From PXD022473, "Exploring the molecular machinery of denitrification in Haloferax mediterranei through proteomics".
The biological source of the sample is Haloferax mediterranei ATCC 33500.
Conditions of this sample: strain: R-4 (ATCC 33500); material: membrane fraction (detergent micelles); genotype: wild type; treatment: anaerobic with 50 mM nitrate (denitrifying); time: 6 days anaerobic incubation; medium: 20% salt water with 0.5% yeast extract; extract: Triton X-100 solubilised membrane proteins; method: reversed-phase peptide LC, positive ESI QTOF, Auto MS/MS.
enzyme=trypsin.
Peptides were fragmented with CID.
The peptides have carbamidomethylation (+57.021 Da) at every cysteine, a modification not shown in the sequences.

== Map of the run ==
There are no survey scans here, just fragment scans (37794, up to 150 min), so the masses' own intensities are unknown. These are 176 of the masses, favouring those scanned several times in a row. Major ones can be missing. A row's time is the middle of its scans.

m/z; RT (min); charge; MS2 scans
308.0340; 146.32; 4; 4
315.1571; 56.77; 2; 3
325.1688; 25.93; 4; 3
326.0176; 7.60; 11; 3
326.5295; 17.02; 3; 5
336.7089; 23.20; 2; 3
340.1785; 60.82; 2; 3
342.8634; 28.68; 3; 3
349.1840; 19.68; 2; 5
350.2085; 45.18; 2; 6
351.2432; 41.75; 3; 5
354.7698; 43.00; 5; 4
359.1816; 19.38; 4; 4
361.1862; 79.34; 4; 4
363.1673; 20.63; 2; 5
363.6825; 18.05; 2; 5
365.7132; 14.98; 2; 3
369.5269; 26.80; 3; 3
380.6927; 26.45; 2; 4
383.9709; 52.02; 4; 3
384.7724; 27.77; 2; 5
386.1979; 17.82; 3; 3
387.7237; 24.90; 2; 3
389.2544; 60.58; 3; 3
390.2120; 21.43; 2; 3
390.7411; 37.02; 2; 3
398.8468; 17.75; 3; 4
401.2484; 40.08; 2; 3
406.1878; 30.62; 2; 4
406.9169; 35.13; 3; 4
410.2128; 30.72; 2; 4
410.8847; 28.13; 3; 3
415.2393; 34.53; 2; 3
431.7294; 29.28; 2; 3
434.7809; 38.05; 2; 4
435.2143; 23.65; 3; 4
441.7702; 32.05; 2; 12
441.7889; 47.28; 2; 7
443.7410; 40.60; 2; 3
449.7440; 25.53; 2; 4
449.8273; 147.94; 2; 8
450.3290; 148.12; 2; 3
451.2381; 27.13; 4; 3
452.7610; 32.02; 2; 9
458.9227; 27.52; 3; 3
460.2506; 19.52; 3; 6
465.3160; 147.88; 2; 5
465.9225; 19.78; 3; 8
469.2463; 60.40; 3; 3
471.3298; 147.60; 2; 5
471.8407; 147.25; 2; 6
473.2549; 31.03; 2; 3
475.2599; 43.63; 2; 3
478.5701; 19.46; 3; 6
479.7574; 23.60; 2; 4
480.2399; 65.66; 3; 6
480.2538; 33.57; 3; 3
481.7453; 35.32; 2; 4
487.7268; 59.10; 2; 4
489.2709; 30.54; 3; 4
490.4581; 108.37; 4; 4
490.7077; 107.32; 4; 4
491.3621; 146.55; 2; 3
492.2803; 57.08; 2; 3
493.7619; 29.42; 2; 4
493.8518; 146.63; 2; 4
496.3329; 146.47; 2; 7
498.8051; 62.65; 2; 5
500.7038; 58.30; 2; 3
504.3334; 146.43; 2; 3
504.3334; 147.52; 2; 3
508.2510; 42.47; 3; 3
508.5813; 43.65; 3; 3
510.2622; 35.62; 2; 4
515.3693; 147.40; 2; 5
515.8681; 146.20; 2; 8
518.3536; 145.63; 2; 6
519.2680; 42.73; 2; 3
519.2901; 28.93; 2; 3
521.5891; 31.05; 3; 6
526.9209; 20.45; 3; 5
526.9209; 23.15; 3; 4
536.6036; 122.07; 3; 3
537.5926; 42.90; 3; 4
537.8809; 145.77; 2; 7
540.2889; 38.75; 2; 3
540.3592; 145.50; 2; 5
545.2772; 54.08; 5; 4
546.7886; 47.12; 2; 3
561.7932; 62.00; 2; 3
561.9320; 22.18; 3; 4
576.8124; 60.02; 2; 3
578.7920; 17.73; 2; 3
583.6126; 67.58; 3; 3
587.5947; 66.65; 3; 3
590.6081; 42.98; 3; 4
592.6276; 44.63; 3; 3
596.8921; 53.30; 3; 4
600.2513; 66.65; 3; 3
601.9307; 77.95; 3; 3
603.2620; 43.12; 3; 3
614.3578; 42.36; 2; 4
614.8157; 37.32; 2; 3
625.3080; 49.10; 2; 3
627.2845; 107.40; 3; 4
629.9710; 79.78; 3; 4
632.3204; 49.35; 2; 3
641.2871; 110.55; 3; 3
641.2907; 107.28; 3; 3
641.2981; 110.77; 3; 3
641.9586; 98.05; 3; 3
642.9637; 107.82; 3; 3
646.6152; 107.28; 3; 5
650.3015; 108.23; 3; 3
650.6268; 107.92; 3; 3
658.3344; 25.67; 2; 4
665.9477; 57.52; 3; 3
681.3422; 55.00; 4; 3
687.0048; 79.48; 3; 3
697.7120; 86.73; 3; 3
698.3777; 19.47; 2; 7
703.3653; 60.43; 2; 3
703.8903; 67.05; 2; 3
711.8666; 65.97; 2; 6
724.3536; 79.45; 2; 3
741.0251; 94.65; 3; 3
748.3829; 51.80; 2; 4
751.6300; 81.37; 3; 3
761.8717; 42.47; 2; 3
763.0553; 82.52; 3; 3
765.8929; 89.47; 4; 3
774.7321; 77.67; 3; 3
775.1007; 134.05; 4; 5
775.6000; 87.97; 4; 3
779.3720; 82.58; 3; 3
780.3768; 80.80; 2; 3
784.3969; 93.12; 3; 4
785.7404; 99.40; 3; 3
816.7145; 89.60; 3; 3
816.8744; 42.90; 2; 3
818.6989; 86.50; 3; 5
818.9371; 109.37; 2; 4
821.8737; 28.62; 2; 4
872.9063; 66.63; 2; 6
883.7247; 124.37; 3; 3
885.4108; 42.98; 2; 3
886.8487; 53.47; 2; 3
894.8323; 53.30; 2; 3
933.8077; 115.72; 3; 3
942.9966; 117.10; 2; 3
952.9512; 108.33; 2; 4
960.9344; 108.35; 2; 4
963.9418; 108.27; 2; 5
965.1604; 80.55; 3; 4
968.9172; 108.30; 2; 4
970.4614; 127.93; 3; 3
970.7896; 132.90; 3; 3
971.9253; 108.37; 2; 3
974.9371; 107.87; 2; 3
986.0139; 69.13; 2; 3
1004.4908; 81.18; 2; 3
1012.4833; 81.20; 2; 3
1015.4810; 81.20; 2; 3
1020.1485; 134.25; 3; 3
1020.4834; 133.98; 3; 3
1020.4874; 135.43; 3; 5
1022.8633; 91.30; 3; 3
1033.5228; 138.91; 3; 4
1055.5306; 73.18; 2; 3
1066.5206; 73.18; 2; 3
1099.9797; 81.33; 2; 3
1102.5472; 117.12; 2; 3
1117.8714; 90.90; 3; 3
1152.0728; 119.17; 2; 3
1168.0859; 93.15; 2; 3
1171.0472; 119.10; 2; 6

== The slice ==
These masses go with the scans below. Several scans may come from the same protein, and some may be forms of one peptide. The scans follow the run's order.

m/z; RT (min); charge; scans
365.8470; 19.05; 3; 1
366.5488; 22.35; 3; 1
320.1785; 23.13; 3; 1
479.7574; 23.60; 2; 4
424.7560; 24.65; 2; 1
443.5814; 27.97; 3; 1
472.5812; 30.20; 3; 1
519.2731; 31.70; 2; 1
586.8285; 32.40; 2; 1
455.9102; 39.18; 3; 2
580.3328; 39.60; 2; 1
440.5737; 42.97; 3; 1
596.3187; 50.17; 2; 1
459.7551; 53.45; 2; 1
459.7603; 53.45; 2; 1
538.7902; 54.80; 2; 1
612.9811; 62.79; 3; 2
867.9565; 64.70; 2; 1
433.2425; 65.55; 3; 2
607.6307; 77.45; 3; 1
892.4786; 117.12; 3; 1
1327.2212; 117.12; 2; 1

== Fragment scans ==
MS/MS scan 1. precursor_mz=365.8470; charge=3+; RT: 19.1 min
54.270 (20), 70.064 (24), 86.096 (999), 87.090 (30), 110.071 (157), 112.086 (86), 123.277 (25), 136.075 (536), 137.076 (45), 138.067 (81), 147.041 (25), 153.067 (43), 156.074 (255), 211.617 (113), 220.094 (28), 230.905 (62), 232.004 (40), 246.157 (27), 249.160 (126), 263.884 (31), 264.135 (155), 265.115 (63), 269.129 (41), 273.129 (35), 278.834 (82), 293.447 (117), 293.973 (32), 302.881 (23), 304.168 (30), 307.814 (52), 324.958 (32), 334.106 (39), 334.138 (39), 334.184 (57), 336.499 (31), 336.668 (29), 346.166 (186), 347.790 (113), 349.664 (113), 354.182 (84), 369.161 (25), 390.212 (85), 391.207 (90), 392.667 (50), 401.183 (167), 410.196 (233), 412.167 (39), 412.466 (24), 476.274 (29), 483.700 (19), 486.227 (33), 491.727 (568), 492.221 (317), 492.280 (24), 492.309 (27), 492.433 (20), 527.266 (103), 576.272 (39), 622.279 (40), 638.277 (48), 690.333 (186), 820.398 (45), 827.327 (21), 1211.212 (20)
Top hit: LYEYHGSAR
Est. probability: 99%
Source protein: dolichyl-phosphooligosaccharide-protein glycotransferase (stt3, I3R4Y8)
Peak labels:
- Imm-L/I, 86.096
- Imm-H, 110.071
- Imm-R-17, 112.086
- Imm-Y, 136.075
- y2, 246.157
- a2, 249.160
- y5^2, 264.135
- y6-18^2, 336.668
- y4, 390.212
- y7-18^2, 401.183
- y7^2, 410.196
- y8^2, 491.727
- y5, 527.266
- y6, 690.333

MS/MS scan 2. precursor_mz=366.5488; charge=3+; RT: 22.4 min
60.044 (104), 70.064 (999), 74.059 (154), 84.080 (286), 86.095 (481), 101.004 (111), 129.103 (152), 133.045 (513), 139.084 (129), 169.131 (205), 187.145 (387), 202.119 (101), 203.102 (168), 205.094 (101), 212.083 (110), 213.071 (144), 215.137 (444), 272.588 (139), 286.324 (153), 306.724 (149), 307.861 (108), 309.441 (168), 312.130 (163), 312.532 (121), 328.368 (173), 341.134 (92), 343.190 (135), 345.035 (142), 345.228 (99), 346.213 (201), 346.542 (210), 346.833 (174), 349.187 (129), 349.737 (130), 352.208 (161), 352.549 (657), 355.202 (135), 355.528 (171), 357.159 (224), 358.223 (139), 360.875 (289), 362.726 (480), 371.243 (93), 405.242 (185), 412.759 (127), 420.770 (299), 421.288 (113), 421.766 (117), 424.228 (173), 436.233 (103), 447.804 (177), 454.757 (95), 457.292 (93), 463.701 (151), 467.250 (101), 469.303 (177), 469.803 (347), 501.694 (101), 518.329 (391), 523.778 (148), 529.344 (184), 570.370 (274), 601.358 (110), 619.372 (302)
Top hit: CPVK[Carbamyl]IRPGK
Est. probability: 80%
Also possible: CPVKIRPGK[Carbamyl] (5%)
The peaks do not settle the modification site.
Source protein: ABC transporter ATP-binding protein (dppF1, I3R0P2)
Peak labels for the leading candidate:
- Imm-P, 70.064
- y1^2, 74.059
- Imm-K-17, 84.080
- Imm-L/I, 86.095
- y1-18, 129.103
- a1, 133.045
- b3, 357.159
- p-17^3, 360.875
- y6-17^2, 362.726
- y6^2, 371.243
- y7^2, 420.770
- y4, 457.292
- b8-18^2, 467.250
- y8^2, 469.303
- y5, 570.370

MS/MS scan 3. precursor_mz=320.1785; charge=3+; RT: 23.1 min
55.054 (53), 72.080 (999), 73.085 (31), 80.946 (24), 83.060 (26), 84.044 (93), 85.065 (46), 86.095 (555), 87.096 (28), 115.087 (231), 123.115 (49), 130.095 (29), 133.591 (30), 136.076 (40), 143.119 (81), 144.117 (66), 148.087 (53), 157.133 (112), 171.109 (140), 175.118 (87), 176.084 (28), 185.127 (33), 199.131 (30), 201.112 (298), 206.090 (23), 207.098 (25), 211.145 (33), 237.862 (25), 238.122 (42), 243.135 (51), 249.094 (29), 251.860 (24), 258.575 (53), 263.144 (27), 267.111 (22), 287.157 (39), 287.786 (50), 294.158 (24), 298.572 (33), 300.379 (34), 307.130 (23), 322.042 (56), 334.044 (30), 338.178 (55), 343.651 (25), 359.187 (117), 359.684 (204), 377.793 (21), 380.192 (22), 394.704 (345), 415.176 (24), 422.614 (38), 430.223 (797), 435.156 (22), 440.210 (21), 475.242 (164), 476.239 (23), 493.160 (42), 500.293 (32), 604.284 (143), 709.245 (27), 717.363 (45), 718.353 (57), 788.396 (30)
Top hit: VAALEHYR
Est. probability: 90%
Source protein: dolichyl-phosphooligosaccharide-protein glycotransferase (stt3, I3R4Y8)
Peak labels:
- Imm-V, 72.080
- Imm-E-18, 84.044
- Imm-L/I, 86.095
- Imm-Y, 136.076
- a2, 143.119
- int AL-28, 157.133
- b2, 171.109
- y1, 175.118
- int AL, 185.127
- y3^2, 238.122
- int LE, 243.135
- y2, 338.178
- y5^2, 359.187
- int LEH, 380.192
- y6^2, 394.704
- y7^2, 430.223
- y3, 475.242
- y4, 604.284
- y5, 717.363
- y6, 788.396

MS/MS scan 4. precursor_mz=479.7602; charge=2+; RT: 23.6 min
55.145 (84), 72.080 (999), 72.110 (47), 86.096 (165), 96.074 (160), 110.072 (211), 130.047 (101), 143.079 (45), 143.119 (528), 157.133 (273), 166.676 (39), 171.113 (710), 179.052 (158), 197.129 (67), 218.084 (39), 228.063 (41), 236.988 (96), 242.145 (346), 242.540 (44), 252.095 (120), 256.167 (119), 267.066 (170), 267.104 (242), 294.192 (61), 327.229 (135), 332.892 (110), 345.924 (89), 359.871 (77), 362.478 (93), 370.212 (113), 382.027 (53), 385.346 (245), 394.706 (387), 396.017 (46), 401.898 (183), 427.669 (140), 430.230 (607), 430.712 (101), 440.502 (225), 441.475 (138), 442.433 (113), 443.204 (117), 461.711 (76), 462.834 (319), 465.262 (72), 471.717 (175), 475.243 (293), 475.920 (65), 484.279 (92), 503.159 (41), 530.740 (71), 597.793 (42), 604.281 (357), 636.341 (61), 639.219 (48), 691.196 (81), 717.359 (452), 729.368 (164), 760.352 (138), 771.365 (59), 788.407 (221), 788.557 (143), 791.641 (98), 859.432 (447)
Same neutral mass as scan 3, at another charge and at about the same time. Shared peaks include that scan's b2, y3, y4, y5, y6, y6^2 and y7^2.
Top hit: VAALEHYR
Est. probability: 99%
Source protein: dolichyl-phosphooligosaccharide-protein glycotransferase (stt3, I3R4Y8)
Peak labels:
- Imm-V, 72.080
- Imm-L/I, 86.096
- Imm-H, 110.072
- a2, 143.119
- b2, 171.113
- b3, 242.145
- int AAL, 256.167
- y6^2, 394.706
- y7^2, 430.230
- y3, 475.243
- b5, 484.279
- y4, 604.281
- y5, 717.359
- y6-17, 771.365
- y6, 788.407
- y7, 859.432

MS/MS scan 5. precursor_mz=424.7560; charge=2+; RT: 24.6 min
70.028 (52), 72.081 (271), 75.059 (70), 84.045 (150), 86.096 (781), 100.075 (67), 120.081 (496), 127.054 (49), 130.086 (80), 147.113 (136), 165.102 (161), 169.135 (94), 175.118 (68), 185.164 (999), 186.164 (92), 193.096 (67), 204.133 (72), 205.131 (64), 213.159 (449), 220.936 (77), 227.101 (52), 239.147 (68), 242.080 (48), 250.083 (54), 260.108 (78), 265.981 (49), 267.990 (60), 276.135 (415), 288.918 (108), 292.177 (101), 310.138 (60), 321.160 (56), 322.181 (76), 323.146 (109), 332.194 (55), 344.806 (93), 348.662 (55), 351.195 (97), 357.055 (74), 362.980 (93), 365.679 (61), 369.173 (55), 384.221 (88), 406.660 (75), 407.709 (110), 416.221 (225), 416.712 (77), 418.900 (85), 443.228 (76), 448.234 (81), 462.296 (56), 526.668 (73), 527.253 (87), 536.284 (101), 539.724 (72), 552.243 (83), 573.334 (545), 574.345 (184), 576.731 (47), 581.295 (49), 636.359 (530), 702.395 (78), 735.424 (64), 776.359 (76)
Top hit: LVSSTTLK
Est. probability: 90%
Source protein: dolichyl-phosphooligosaccharide-protein glycotransferase (stt3, I3R4Y8)
Peak labels:
- Imm-V, 72.081
- Imm-L/I, 86.096
- y1-17, 130.086
- y1, 147.113
- a2, 185.164
- b2, 213.159
- y4, 462.296
- y6, 636.359
- b7, 702.395
- y7, 735.424

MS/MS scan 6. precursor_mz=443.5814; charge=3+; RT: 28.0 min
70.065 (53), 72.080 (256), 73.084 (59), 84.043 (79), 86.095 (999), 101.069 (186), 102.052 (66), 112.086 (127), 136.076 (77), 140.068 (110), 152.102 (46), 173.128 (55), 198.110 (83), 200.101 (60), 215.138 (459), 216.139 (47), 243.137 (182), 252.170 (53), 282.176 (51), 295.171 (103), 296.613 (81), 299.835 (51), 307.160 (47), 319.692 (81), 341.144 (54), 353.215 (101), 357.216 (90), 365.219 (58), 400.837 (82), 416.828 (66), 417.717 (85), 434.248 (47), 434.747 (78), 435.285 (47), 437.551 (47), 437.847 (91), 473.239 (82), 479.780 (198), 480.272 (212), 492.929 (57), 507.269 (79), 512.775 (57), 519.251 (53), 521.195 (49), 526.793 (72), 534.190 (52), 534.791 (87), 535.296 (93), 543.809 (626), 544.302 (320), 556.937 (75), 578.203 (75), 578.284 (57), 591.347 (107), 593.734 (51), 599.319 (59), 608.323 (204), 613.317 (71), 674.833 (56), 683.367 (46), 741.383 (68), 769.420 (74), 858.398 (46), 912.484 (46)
Top hit: LEQATGGEVLRR
Est. probability: 90%
Source protein: ABC transporter ATP-binding protein (dppF1, I3R0P2)
Peak labels:
- Imm-V, 72.080
- Imm-V isotope, 73.084
- Imm-L/I, 86.095
- a2, 215.138
- b2, 243.137
- y6^2, 365.219
- y9^2, 479.780
- y10-17^2, 535.296
- y10^2, 543.809
- y11-18^2, 599.319
- y11^2, 608.323

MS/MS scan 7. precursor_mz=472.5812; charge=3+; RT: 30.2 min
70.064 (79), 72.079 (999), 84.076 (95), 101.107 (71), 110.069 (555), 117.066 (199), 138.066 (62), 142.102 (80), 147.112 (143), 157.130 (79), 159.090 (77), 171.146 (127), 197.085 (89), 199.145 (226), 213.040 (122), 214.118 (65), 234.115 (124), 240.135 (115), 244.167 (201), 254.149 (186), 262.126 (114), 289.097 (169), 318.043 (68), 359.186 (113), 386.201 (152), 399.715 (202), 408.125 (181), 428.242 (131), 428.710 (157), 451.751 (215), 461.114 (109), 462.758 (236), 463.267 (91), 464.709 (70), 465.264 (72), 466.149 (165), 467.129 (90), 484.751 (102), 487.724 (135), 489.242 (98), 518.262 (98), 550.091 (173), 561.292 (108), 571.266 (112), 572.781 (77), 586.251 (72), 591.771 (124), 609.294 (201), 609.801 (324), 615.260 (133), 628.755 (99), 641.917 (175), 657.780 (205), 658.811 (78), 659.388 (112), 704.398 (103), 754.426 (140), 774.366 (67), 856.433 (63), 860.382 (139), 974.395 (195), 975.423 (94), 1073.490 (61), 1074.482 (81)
Top hit: VVNFQEKPDDPK
Est. probability: 90%
Source protein: Glucose-1-phosphate thymidylyltransferase (graD, I3R3I7)
Peak labels:
- Imm-P, 70.064
- Imm-V, 72.079
- Imm-K, 101.107
- y1, 147.112
- a2, 171.146
- b2, 199.145
- y2, 244.167
- y3, 359.186
- int QEK, 386.201
- b8-18^2, 462.758
- int VNFQ, 489.242
- y5, 571.266
- y10^2, 609.294

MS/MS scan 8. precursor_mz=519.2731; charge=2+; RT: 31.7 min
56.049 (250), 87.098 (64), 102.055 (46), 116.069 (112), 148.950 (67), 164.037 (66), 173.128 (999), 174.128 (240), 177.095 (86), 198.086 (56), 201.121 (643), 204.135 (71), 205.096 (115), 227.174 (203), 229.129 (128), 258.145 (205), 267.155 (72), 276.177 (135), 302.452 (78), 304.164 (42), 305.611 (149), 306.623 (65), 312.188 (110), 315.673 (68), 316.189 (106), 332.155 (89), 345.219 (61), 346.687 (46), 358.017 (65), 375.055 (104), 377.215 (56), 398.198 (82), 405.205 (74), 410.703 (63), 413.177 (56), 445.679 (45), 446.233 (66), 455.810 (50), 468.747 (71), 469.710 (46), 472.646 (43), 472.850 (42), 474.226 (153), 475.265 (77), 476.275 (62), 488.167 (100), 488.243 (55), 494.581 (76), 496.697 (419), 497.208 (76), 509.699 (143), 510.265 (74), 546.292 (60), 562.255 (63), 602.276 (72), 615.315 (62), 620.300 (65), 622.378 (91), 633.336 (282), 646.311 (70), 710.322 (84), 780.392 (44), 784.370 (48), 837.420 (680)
Top hit: TVGFSAGAATR
Est. probability: 99%
Source protein: dolichyl-phosphooligosaccharide-protein glycotransferase (stt3, I3R4Y8)
Peak labels:
- a2, 173.128
- b2, 201.121
- int GF, 205.096
- y5-18^2, 229.129
- b3, 258.145
- int VGF, 304.164
- y9-17^2, 410.703
- y10^2, 468.747
- b5-18, 474.226
- y5, 475.265
- p-18^2, 510.265
- y6, 546.292
- y7-18, 615.315
- b7, 620.300
- y7, 633.336
- y8, 780.392
- y9, 837.420

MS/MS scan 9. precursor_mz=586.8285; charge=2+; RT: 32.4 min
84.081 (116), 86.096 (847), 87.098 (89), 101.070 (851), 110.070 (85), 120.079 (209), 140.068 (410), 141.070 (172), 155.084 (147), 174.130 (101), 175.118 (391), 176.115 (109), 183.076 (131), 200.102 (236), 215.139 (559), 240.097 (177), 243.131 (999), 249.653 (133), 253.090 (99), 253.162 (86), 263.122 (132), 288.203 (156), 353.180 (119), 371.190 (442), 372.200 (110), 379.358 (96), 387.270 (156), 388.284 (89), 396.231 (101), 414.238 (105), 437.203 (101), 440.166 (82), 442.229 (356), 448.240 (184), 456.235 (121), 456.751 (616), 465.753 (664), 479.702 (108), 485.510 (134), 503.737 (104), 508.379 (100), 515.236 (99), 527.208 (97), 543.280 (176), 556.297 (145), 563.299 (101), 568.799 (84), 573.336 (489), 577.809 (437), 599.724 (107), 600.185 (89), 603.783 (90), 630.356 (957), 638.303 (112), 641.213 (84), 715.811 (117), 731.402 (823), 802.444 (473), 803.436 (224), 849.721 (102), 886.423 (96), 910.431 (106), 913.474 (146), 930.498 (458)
Top hit: LEQATGGEVLR
Est. probability: 90%
Source protein: ABC transporter ATP-binding protein (dppF1, I3R0P2)
Peak labels:
- Imm-L/I, 86.096
- Imm-Q, 101.070
- y1, 175.118
- int QA, 200.102
- a2, 215.139
- b2, 243.131
- y2, 288.203
- b3-18, 353.180
- b3, 371.190
- y3, 387.270
- b4, 442.229
- y9-18^2, 456.751
- y9^2, 465.753
- b5, 543.280
- y5, 573.336
- p-18^2, 577.809
- y6, 630.356
- y7, 731.402
- y8, 802.444
- y9-17, 913.474
- y9, 930.498

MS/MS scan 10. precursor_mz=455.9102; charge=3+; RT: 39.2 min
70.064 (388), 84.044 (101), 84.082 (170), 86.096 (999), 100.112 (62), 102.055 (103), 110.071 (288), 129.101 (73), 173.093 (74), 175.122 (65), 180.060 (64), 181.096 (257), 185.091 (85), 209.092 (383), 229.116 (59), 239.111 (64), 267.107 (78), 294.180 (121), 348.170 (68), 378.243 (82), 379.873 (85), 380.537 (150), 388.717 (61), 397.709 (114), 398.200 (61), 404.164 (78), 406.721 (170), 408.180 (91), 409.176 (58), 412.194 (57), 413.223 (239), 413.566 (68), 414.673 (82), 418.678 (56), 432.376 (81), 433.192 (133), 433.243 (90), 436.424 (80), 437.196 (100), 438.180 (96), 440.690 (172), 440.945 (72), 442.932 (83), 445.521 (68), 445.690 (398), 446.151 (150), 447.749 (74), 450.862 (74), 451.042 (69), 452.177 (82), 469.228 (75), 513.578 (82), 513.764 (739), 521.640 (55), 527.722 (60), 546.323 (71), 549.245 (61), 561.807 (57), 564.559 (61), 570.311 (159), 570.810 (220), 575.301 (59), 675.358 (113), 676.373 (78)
Top hit: EPLDVHEIGTQK
Est. probability: 90%
Source protein: ABC transporter ATP-binding protein (dppF1, I3R0P2)
Peak labels:
- Imm-P, 70.064
- Imm-E-18, 84.044
- Imm-K-17, 84.082
- Imm-L/I, 86.096
- a1, 102.055
- Imm-H, 110.071
- y1-18, 129.101
- b2-18, 209.092
- int HE, 267.107
- y7-18^2, 397.709
- y7-17^2, 398.200
- y7^2, 406.721
- y4, 433.243
- b4-18, 437.196
- y9^2, 513.764
- y5, 546.323
- y10^2, 570.311
- y10^2 isotope, 570.810
- y6, 675.358

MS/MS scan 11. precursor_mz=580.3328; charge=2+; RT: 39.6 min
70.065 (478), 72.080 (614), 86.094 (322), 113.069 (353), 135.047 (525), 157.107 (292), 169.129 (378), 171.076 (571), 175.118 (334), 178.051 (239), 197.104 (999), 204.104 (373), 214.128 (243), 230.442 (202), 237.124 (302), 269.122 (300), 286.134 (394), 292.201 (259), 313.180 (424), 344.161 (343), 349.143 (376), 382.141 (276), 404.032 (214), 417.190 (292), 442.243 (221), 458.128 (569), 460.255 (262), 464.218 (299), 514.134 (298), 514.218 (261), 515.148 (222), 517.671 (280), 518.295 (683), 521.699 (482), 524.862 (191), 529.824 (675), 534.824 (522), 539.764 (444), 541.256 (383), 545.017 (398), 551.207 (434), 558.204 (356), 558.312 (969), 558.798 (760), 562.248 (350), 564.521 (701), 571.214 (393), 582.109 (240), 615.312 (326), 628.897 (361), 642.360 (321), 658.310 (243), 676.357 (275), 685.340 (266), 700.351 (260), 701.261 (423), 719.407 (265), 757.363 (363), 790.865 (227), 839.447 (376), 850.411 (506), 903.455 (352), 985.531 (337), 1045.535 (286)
Top hit: GRVELSLTER
Est. probability: 90%
Source protein: ABC transporter ATP-binding protein (dppF1, I3R0P2)
Peak labels:
- Imm-V, 72.080
- Imm-L/I, 86.094
- y1-18, 157.107
- y1, 175.118
- b2-17, 197.104
- b2, 214.128
- b4, 442.243
- y4, 518.295
- b6, 642.360
- b8-17, 839.447
- b9, 985.531

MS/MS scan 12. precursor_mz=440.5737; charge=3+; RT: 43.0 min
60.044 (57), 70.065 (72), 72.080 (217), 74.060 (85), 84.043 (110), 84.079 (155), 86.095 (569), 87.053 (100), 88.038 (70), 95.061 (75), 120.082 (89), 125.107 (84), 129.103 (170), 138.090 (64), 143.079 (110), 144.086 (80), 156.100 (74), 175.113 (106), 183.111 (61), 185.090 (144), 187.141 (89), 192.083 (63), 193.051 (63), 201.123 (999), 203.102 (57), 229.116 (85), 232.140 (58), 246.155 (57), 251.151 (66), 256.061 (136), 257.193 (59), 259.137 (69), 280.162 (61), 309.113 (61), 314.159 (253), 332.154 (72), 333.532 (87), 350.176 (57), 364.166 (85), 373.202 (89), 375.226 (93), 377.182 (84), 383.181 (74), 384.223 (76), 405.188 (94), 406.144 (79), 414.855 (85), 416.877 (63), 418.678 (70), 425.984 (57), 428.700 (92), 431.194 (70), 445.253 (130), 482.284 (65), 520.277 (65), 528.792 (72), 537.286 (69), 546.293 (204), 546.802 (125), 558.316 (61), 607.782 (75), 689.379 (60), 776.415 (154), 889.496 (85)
Top hit: DITTLSGDELKK
Est. probability: 90%
Source protein: ABC transporter ATP-binding protein (dppF1, I3R0P2)
Peak labels:
- Imm-S, 60.044
- y1^2, 74.060
- Imm-E-18, 84.043
- Imm-K-17, 84.079
- Imm-L/I, 86.095
- a1, 88.038
- y1-18, 129.103
- a2, 201.123
- b2, 229.116
- y8^2, 445.253
- y10-18^2, 537.286
- y10^2, 546.293
- y6, 689.379
- y7, 776.415
- y8, 889.496

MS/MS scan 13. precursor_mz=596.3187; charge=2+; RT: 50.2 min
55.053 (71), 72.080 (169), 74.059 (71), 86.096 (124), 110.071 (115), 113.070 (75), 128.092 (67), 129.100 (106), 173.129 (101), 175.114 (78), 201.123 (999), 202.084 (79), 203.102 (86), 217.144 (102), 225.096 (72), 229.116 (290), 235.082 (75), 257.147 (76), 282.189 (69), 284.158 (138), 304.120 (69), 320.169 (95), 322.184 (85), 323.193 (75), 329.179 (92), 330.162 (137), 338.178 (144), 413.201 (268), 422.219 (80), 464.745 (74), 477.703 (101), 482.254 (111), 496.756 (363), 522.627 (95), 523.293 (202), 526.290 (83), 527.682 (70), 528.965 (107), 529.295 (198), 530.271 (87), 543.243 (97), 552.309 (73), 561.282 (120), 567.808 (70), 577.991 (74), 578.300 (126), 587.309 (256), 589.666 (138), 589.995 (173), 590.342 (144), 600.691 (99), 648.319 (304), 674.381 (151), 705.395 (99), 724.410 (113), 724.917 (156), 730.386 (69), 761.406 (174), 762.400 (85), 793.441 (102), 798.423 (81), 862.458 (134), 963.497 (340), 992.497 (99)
Relative to scan 12, this peptide measures about 128.08 Da lighter. The peaks in common include scan 12's b2. Shifted by that mass, divided by the ion's charge: that scan's y8 to 761.406 (y7 here), y10^2 to 482.254 (y9^2 here).
Top hit: DITTLSGDELK
Est. probability: 90%
Source protein: ABC transporter ATP-binding protein (dppF1, I3R0P2)
Peak labels:
- Imm-T, 74.059
- Imm-L/I, 86.096
- a2, 201.123
- b2, 229.116
- b3, 330.162
- b4-18, 413.201
- y9^2, 482.254
- b5-18, 526.290
- y5, 561.282
- p-18^2, 587.309
- y6, 648.319
- y7, 761.406
- y8, 862.458
- y9, 963.497

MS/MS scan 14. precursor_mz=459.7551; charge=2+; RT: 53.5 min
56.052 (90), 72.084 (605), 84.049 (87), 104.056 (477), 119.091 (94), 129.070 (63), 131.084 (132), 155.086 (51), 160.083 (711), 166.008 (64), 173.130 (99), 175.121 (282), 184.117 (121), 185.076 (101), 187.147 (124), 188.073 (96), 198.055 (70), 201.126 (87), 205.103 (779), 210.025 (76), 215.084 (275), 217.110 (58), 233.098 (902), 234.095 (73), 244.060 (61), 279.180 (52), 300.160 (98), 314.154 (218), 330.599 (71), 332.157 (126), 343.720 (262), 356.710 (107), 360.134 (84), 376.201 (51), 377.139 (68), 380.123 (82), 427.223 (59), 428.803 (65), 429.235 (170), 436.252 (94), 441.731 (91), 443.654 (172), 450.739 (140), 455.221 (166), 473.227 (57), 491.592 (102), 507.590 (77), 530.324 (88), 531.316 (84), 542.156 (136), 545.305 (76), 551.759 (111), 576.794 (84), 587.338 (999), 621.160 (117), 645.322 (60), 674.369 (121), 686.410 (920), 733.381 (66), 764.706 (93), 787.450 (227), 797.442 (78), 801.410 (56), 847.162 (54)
Top hit: MTVGEIIR
Est. probability: 90%
Source protein: ABC transporter ATP-binding protein (dppF1, I3R0P2)
Peak labels:
- y1, 175.121
- a2, 205.103
- b2-18, 215.084
- b2, 233.098
- b3-18, 314.154
- b3, 332.157
- y6^2, 343.720
- y4, 530.324
- y6, 686.410

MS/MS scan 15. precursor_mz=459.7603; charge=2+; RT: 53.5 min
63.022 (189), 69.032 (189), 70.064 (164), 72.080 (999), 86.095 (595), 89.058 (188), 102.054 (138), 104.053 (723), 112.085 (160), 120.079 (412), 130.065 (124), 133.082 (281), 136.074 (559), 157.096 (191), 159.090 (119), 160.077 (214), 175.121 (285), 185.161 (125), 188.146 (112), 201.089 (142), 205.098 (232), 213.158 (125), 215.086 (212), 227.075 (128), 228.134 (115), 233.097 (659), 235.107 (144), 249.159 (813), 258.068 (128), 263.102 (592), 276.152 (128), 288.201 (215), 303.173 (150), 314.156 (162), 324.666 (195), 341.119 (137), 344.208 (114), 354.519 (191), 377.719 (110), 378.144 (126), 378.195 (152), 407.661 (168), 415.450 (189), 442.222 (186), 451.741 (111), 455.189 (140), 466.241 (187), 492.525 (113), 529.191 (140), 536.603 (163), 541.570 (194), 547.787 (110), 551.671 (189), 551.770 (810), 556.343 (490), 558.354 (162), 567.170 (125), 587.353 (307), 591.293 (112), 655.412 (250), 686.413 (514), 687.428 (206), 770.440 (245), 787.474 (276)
The same precursor as scan 14 and at about the same time. The peaks in common include scan 14's b2, y1 and y6.
Top hit: MTVGEIIR
Est. probability: 99%
Source protein: ABC transporter ATP-binding protein (dppF1, I3R0P2)
Peak labels:
- Imm-V, 72.080
- Imm-L/I, 86.095
- Imm-M, 104.053
- y1, 175.121
- a2, 205.098
- b2-18, 215.086
- b2, 233.097
- y2, 288.201
- b3-18, 314.156
- y5, 587.353
- y6, 686.413
- y7-17, 770.440
- y7, 787.474

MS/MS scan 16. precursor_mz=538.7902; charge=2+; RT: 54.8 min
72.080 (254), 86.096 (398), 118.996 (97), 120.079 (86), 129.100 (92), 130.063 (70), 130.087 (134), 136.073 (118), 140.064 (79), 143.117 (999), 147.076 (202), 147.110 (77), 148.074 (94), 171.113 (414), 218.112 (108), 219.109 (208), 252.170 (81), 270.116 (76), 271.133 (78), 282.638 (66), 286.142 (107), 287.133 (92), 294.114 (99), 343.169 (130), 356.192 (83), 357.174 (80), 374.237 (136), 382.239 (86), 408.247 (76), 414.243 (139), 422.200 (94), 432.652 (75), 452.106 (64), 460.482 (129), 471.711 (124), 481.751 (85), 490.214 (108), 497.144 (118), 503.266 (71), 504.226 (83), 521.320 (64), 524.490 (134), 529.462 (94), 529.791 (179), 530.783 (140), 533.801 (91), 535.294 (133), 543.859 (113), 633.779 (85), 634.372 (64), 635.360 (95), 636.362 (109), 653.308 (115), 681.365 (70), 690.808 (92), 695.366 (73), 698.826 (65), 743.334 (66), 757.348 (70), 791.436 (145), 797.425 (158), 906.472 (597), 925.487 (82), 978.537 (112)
Top hit: AVDGVNFNIK
Est. probability: 99%
Source protein: ABC transporter ATP-binding protein (dppF1, I3R0P2)
Peak labels:
- Imm-V, 72.080
- Imm-L/I, 86.096
- Imm-F, 120.079
- y1-17, 130.087
- a2, 143.117
- y1, 147.110
- b2, 171.113
- b3, 286.142
- y3, 374.237
- y9^2, 503.266
- p-18^2, 529.791
- y5, 635.360
- y7, 791.436
- y8, 906.472

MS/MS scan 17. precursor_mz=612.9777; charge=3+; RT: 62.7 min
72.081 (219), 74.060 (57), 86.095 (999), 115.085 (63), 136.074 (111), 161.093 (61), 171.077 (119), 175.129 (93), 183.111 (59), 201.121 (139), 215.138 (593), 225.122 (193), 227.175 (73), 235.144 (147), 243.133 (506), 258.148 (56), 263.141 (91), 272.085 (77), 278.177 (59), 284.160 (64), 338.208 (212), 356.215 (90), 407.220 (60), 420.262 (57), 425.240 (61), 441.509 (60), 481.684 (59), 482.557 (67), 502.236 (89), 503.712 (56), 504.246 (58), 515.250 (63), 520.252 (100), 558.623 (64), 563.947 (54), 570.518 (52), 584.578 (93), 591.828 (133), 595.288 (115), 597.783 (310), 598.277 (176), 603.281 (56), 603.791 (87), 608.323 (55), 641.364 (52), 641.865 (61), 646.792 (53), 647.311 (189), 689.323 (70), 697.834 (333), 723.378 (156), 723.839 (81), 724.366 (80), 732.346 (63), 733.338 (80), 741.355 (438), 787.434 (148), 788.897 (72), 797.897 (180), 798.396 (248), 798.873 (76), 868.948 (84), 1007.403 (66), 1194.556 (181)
Top hit: ELLSTVGLQEEHYYR
Est. probability: 90%
Source protein: ABC transporter ATP-binding protein (dppF1, I3R0P2)
Peak labels:
- Imm-V, 72.081
- Imm-T, 74.060
- Imm-L/I, 86.095
- Imm-Y, 136.074
- int LS-18, 183.111
- int LS, 201.121
- a2, 215.138
- b2-18, 225.122
- int LL, 227.175
- b2, 243.133
- b3-18, 338.208
- b3, 356.215
- b4-18, 425.240
- y9^2, 597.783
- y10^2, 647.311
- y11-17^2, 689.323
- y11^2, 697.834
- y12-18^2, 732.346
- y12^2, 741.355
- y13-18^2, 788.897
- y13^2, 797.897
- y13^2 isotope, 798.396
- y7-17, 1007.403
- y9, 1194.556

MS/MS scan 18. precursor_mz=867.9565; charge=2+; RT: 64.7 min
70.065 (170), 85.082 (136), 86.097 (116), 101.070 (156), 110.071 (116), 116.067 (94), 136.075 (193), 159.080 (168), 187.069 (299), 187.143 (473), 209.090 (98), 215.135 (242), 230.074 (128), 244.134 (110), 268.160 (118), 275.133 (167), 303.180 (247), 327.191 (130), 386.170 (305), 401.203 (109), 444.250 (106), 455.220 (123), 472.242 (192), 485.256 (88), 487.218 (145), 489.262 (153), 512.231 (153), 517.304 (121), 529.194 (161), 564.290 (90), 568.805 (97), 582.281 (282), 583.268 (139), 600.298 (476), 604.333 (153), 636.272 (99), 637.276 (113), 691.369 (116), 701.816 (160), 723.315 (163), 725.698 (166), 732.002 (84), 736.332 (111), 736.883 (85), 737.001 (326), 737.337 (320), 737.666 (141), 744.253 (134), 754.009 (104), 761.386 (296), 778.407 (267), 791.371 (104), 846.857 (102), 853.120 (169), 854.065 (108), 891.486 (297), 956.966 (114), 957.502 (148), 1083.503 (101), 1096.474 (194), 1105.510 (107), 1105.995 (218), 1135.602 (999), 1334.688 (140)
Top hit: TIGEAQPFLSSSTLQR
Est. probability: 99%
Source protein: dolichyl-phosphooligosaccharide-protein glycotransferase (stt3, I3R4Y8)
Peak labels:
- Imm-P, 70.065
- Imm-L/I, 86.097
- Imm-Q, 101.070
- int GE, 187.069
- a2, 187.143
- b2, 215.135
- y2, 303.180
- b4, 401.203
- b5, 472.242
- y4, 517.304
- b6-18, 582.281
- b6-17, 583.268
- b6, 600.298
- y5, 604.333
- y6, 691.369
- y7-17, 761.386
- y7, 778.407
- y8, 891.486
- b9, 957.502
- y10, 1135.602
- y12, 1334.688

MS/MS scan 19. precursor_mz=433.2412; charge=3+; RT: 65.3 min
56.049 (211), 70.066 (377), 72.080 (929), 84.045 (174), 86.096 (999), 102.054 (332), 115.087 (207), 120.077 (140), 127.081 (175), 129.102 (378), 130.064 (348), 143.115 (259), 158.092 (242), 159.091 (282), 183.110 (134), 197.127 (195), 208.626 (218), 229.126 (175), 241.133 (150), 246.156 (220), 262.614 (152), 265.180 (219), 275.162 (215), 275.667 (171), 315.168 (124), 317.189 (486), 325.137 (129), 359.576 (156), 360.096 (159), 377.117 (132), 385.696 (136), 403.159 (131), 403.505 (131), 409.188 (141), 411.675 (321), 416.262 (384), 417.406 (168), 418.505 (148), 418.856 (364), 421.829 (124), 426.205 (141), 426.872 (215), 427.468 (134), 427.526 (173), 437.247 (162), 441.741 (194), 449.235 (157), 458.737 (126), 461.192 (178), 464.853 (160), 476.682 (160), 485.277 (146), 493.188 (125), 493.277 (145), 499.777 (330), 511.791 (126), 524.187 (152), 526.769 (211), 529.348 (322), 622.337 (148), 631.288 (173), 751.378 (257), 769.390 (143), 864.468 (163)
Top hit: EKPVWELVAAR
Est. probability: 90%
Source protein: dolichyl-phosphooligosaccharide-protein glycotransferase (stt3, I3R4Y8)
Peak labels:
- Imm-P, 70.066
- Imm-V, 72.080
- Imm-E-18, 84.045
- Imm-L/I, 86.096
- a1, 102.054
- y1-17, 158.092
- Imm-W, 159.091
- int PV, 197.127
- y2-17, 229.126
- y2, 246.156
- y5^2, 265.180
- y3, 317.189
- y4, 416.262
- b4-17, 437.247
- b7^2, 441.741
- y9-18^2, 511.791
- y5, 529.348
- b5-18, 622.337
- b6-18, 751.378
- b6, 769.390
- b7-18, 864.468

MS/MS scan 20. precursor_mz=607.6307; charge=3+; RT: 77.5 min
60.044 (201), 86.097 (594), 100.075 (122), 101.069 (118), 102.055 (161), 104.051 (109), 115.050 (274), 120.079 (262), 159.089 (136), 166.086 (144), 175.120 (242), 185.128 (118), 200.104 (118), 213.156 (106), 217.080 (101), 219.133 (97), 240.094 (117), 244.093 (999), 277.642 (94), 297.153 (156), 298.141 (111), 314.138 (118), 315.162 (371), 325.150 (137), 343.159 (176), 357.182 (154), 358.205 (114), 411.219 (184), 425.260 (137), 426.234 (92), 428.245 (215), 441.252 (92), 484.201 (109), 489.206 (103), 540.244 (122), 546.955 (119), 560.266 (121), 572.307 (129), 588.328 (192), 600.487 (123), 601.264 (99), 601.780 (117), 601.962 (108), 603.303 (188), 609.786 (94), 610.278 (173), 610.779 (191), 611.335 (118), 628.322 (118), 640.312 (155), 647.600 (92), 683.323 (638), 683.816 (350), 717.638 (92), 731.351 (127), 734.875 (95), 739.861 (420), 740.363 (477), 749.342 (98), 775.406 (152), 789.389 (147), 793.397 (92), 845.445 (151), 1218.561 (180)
Top hit: GGEVLFSGNDAWYHLR
Est. probability: 99%
Source protein: dolichyl-phosphooligosaccharide-protein glycotransferase (stt3, I3R4Y8)
Peak labels:
- Imm-S, 60.044
- Imm-L/I, 86.097
- Imm-E, 102.055
- b2, 115.050
- Imm-F, 120.079
- Imm-W, 159.089
- y1, 175.120
- b3, 244.093
- b4-18, 325.150
- b4, 343.159
- y3, 425.260
- y4, 588.328
- y10-17^2, 601.264
- p-17^3, 601.962
- b6, 603.303
- y10^2, 609.786
- y11^2, 683.323
- y12-17^2, 731.351
- y12^2, 739.861
- y12^2 isotope, 740.363
- y13^2, 789.389
- y6, 845.445
- y10, 1218.561

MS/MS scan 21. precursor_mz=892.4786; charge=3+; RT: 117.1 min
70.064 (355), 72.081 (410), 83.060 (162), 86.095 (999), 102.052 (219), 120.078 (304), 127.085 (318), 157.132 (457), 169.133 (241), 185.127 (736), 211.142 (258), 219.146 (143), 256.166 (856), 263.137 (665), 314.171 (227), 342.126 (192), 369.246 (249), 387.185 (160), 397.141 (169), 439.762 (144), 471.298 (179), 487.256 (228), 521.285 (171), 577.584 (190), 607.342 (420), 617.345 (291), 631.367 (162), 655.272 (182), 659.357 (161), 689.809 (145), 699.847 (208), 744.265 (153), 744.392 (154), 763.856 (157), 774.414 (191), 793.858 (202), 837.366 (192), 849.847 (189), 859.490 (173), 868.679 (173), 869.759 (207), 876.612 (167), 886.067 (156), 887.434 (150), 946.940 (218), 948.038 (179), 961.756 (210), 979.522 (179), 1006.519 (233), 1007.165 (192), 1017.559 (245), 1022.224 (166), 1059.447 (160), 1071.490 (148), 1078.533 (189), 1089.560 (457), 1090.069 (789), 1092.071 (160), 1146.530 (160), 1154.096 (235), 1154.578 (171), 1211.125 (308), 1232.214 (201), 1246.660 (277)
Top hit: ALALEPEFIVLDEPVSALDVSVQAK and a sodium ion in place of a proton (+21.982 Da), position not fixed by the fragments
Est. probability: 40%
Source protein: ABC transporter ATP-binding protein (dppF1, I3R0P2), if the peptide is right
Peak labels:
- Imm-P, 70.064
- Imm-V, 72.081
- Imm-L/I, 86.095
- a2, 157.132
- b2, 185.127
- b3, 256.166
- int ALE, 314.171
- b4, 369.246
- int SALD, 387.185
- int PEFI, 487.256
- y12^2, 607.342
- y6, 631.367
- y8, 859.490
- y10, 1017.559
- y20^2, 1089.560
- y20^2 isotope, 1090.069
- y21^2, 1154.096

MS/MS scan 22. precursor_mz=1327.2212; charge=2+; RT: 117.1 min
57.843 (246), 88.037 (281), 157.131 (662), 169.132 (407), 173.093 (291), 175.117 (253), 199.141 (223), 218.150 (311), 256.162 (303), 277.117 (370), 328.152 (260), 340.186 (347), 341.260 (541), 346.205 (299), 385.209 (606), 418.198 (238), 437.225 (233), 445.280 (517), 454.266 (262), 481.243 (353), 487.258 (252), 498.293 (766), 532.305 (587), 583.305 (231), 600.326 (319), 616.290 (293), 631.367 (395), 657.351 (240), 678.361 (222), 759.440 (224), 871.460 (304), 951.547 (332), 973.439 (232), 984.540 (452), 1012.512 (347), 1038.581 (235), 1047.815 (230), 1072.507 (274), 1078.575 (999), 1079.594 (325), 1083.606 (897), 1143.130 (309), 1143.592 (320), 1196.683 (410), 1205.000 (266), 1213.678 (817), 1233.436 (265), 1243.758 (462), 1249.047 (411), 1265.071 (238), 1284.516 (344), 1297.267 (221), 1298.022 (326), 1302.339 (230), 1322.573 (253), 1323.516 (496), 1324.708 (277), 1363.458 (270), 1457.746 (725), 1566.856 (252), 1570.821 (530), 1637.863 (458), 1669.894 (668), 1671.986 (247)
Top hit: ALALEPEFIVLDEPVSALDVSVQAK
Est. probability: 98%
Source protein: ABC transporter ATP-binding protein (dppF1, I3R0P2)
Peak labels:
- a2, 157.131
- y2, 218.150
- b3, 256.162
- int EF, 277.117
- int LEP, 340.186
- y3, 346.205
- y4, 445.280
- b5, 498.293
- y5, 532.305
- int PVSALD, 583.305
- y6, 631.367
- b8, 871.460
- b9, 984.540
- y20^2, 1078.575
- b10, 1083.606
- b11, 1196.683
- y12, 1213.678
- y13-18, 1324.708
- y14, 1457.746
- y15, 1570.821
- y16, 1669.894

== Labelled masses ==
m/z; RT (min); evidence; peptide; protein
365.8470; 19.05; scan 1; LYEYHGSAR; stt3
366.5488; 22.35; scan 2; CPVK[Carbamyl]IRPGK (site uncertain); dppF1
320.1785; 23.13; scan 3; VAALEHYR; stt3
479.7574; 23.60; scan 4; VAALEHYR; stt3
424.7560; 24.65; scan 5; LVSSTTLK; stt3
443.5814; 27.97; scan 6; LEQATGGEVLRR; dppF1
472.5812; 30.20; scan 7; VVNFQEKPDDPK; graD
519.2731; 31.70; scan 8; TVGFSAGAATR; stt3
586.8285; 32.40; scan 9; LEQATGGEVLR; dppF1
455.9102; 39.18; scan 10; EPLDVHEIGTQK; dppF1
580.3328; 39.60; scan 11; GRVELSLTER; dppF1
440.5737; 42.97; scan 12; DITTLSGDELKK; dppF1
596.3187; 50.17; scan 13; DITTLSGDELK; dppF1
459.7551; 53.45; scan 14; MTVGEIIR; dppF1
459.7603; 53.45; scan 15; MTVGEIIR; dppF1
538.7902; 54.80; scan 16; AVDGVNFNIK; dppF1
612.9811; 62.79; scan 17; ELLSTVGLQEEHYYR; dppF1
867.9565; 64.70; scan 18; TIGEAQPFLSSSTLQR; stt3
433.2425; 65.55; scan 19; EKPVWELVAAR; stt3
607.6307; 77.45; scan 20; GGEVLFSGNDAWYHLR; stt3
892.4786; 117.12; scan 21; ALALEPEFIVLDEPVSALDVSVQAK, carrying a sodium ion in place of a proton (+21.982 Da) at an undetermined site (only a guess); dppF1, if the peptide is right
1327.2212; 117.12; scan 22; ALALEPEFIVLDEPVSALDVSVQAK; dppF1

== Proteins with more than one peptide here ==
- Scans 1, 3, 4, 5, 8, 18, 19 and 20: 7 peptides of dolichyl-phosphooligosaccharide-protein glycotransferase (stt3, I3R4Y8). These scans cover residues 50-65, 202-212, 366-392, 744-751, 763-771 and 834-841 of its 1047 residues.
- Scans 2, 6, 9, 10, 11, 12, 13, 14, 15, 16, 17 and 22: 11 peptides of ABC transporter ATP-binding protein (dppF1, I3R0P2). These scans cover residues 47-56, 81-92, 95-106, 126-145, 153-167, 185-209, 309-317 and 340-349 of its 455 residues. Scan 21 may belong here too.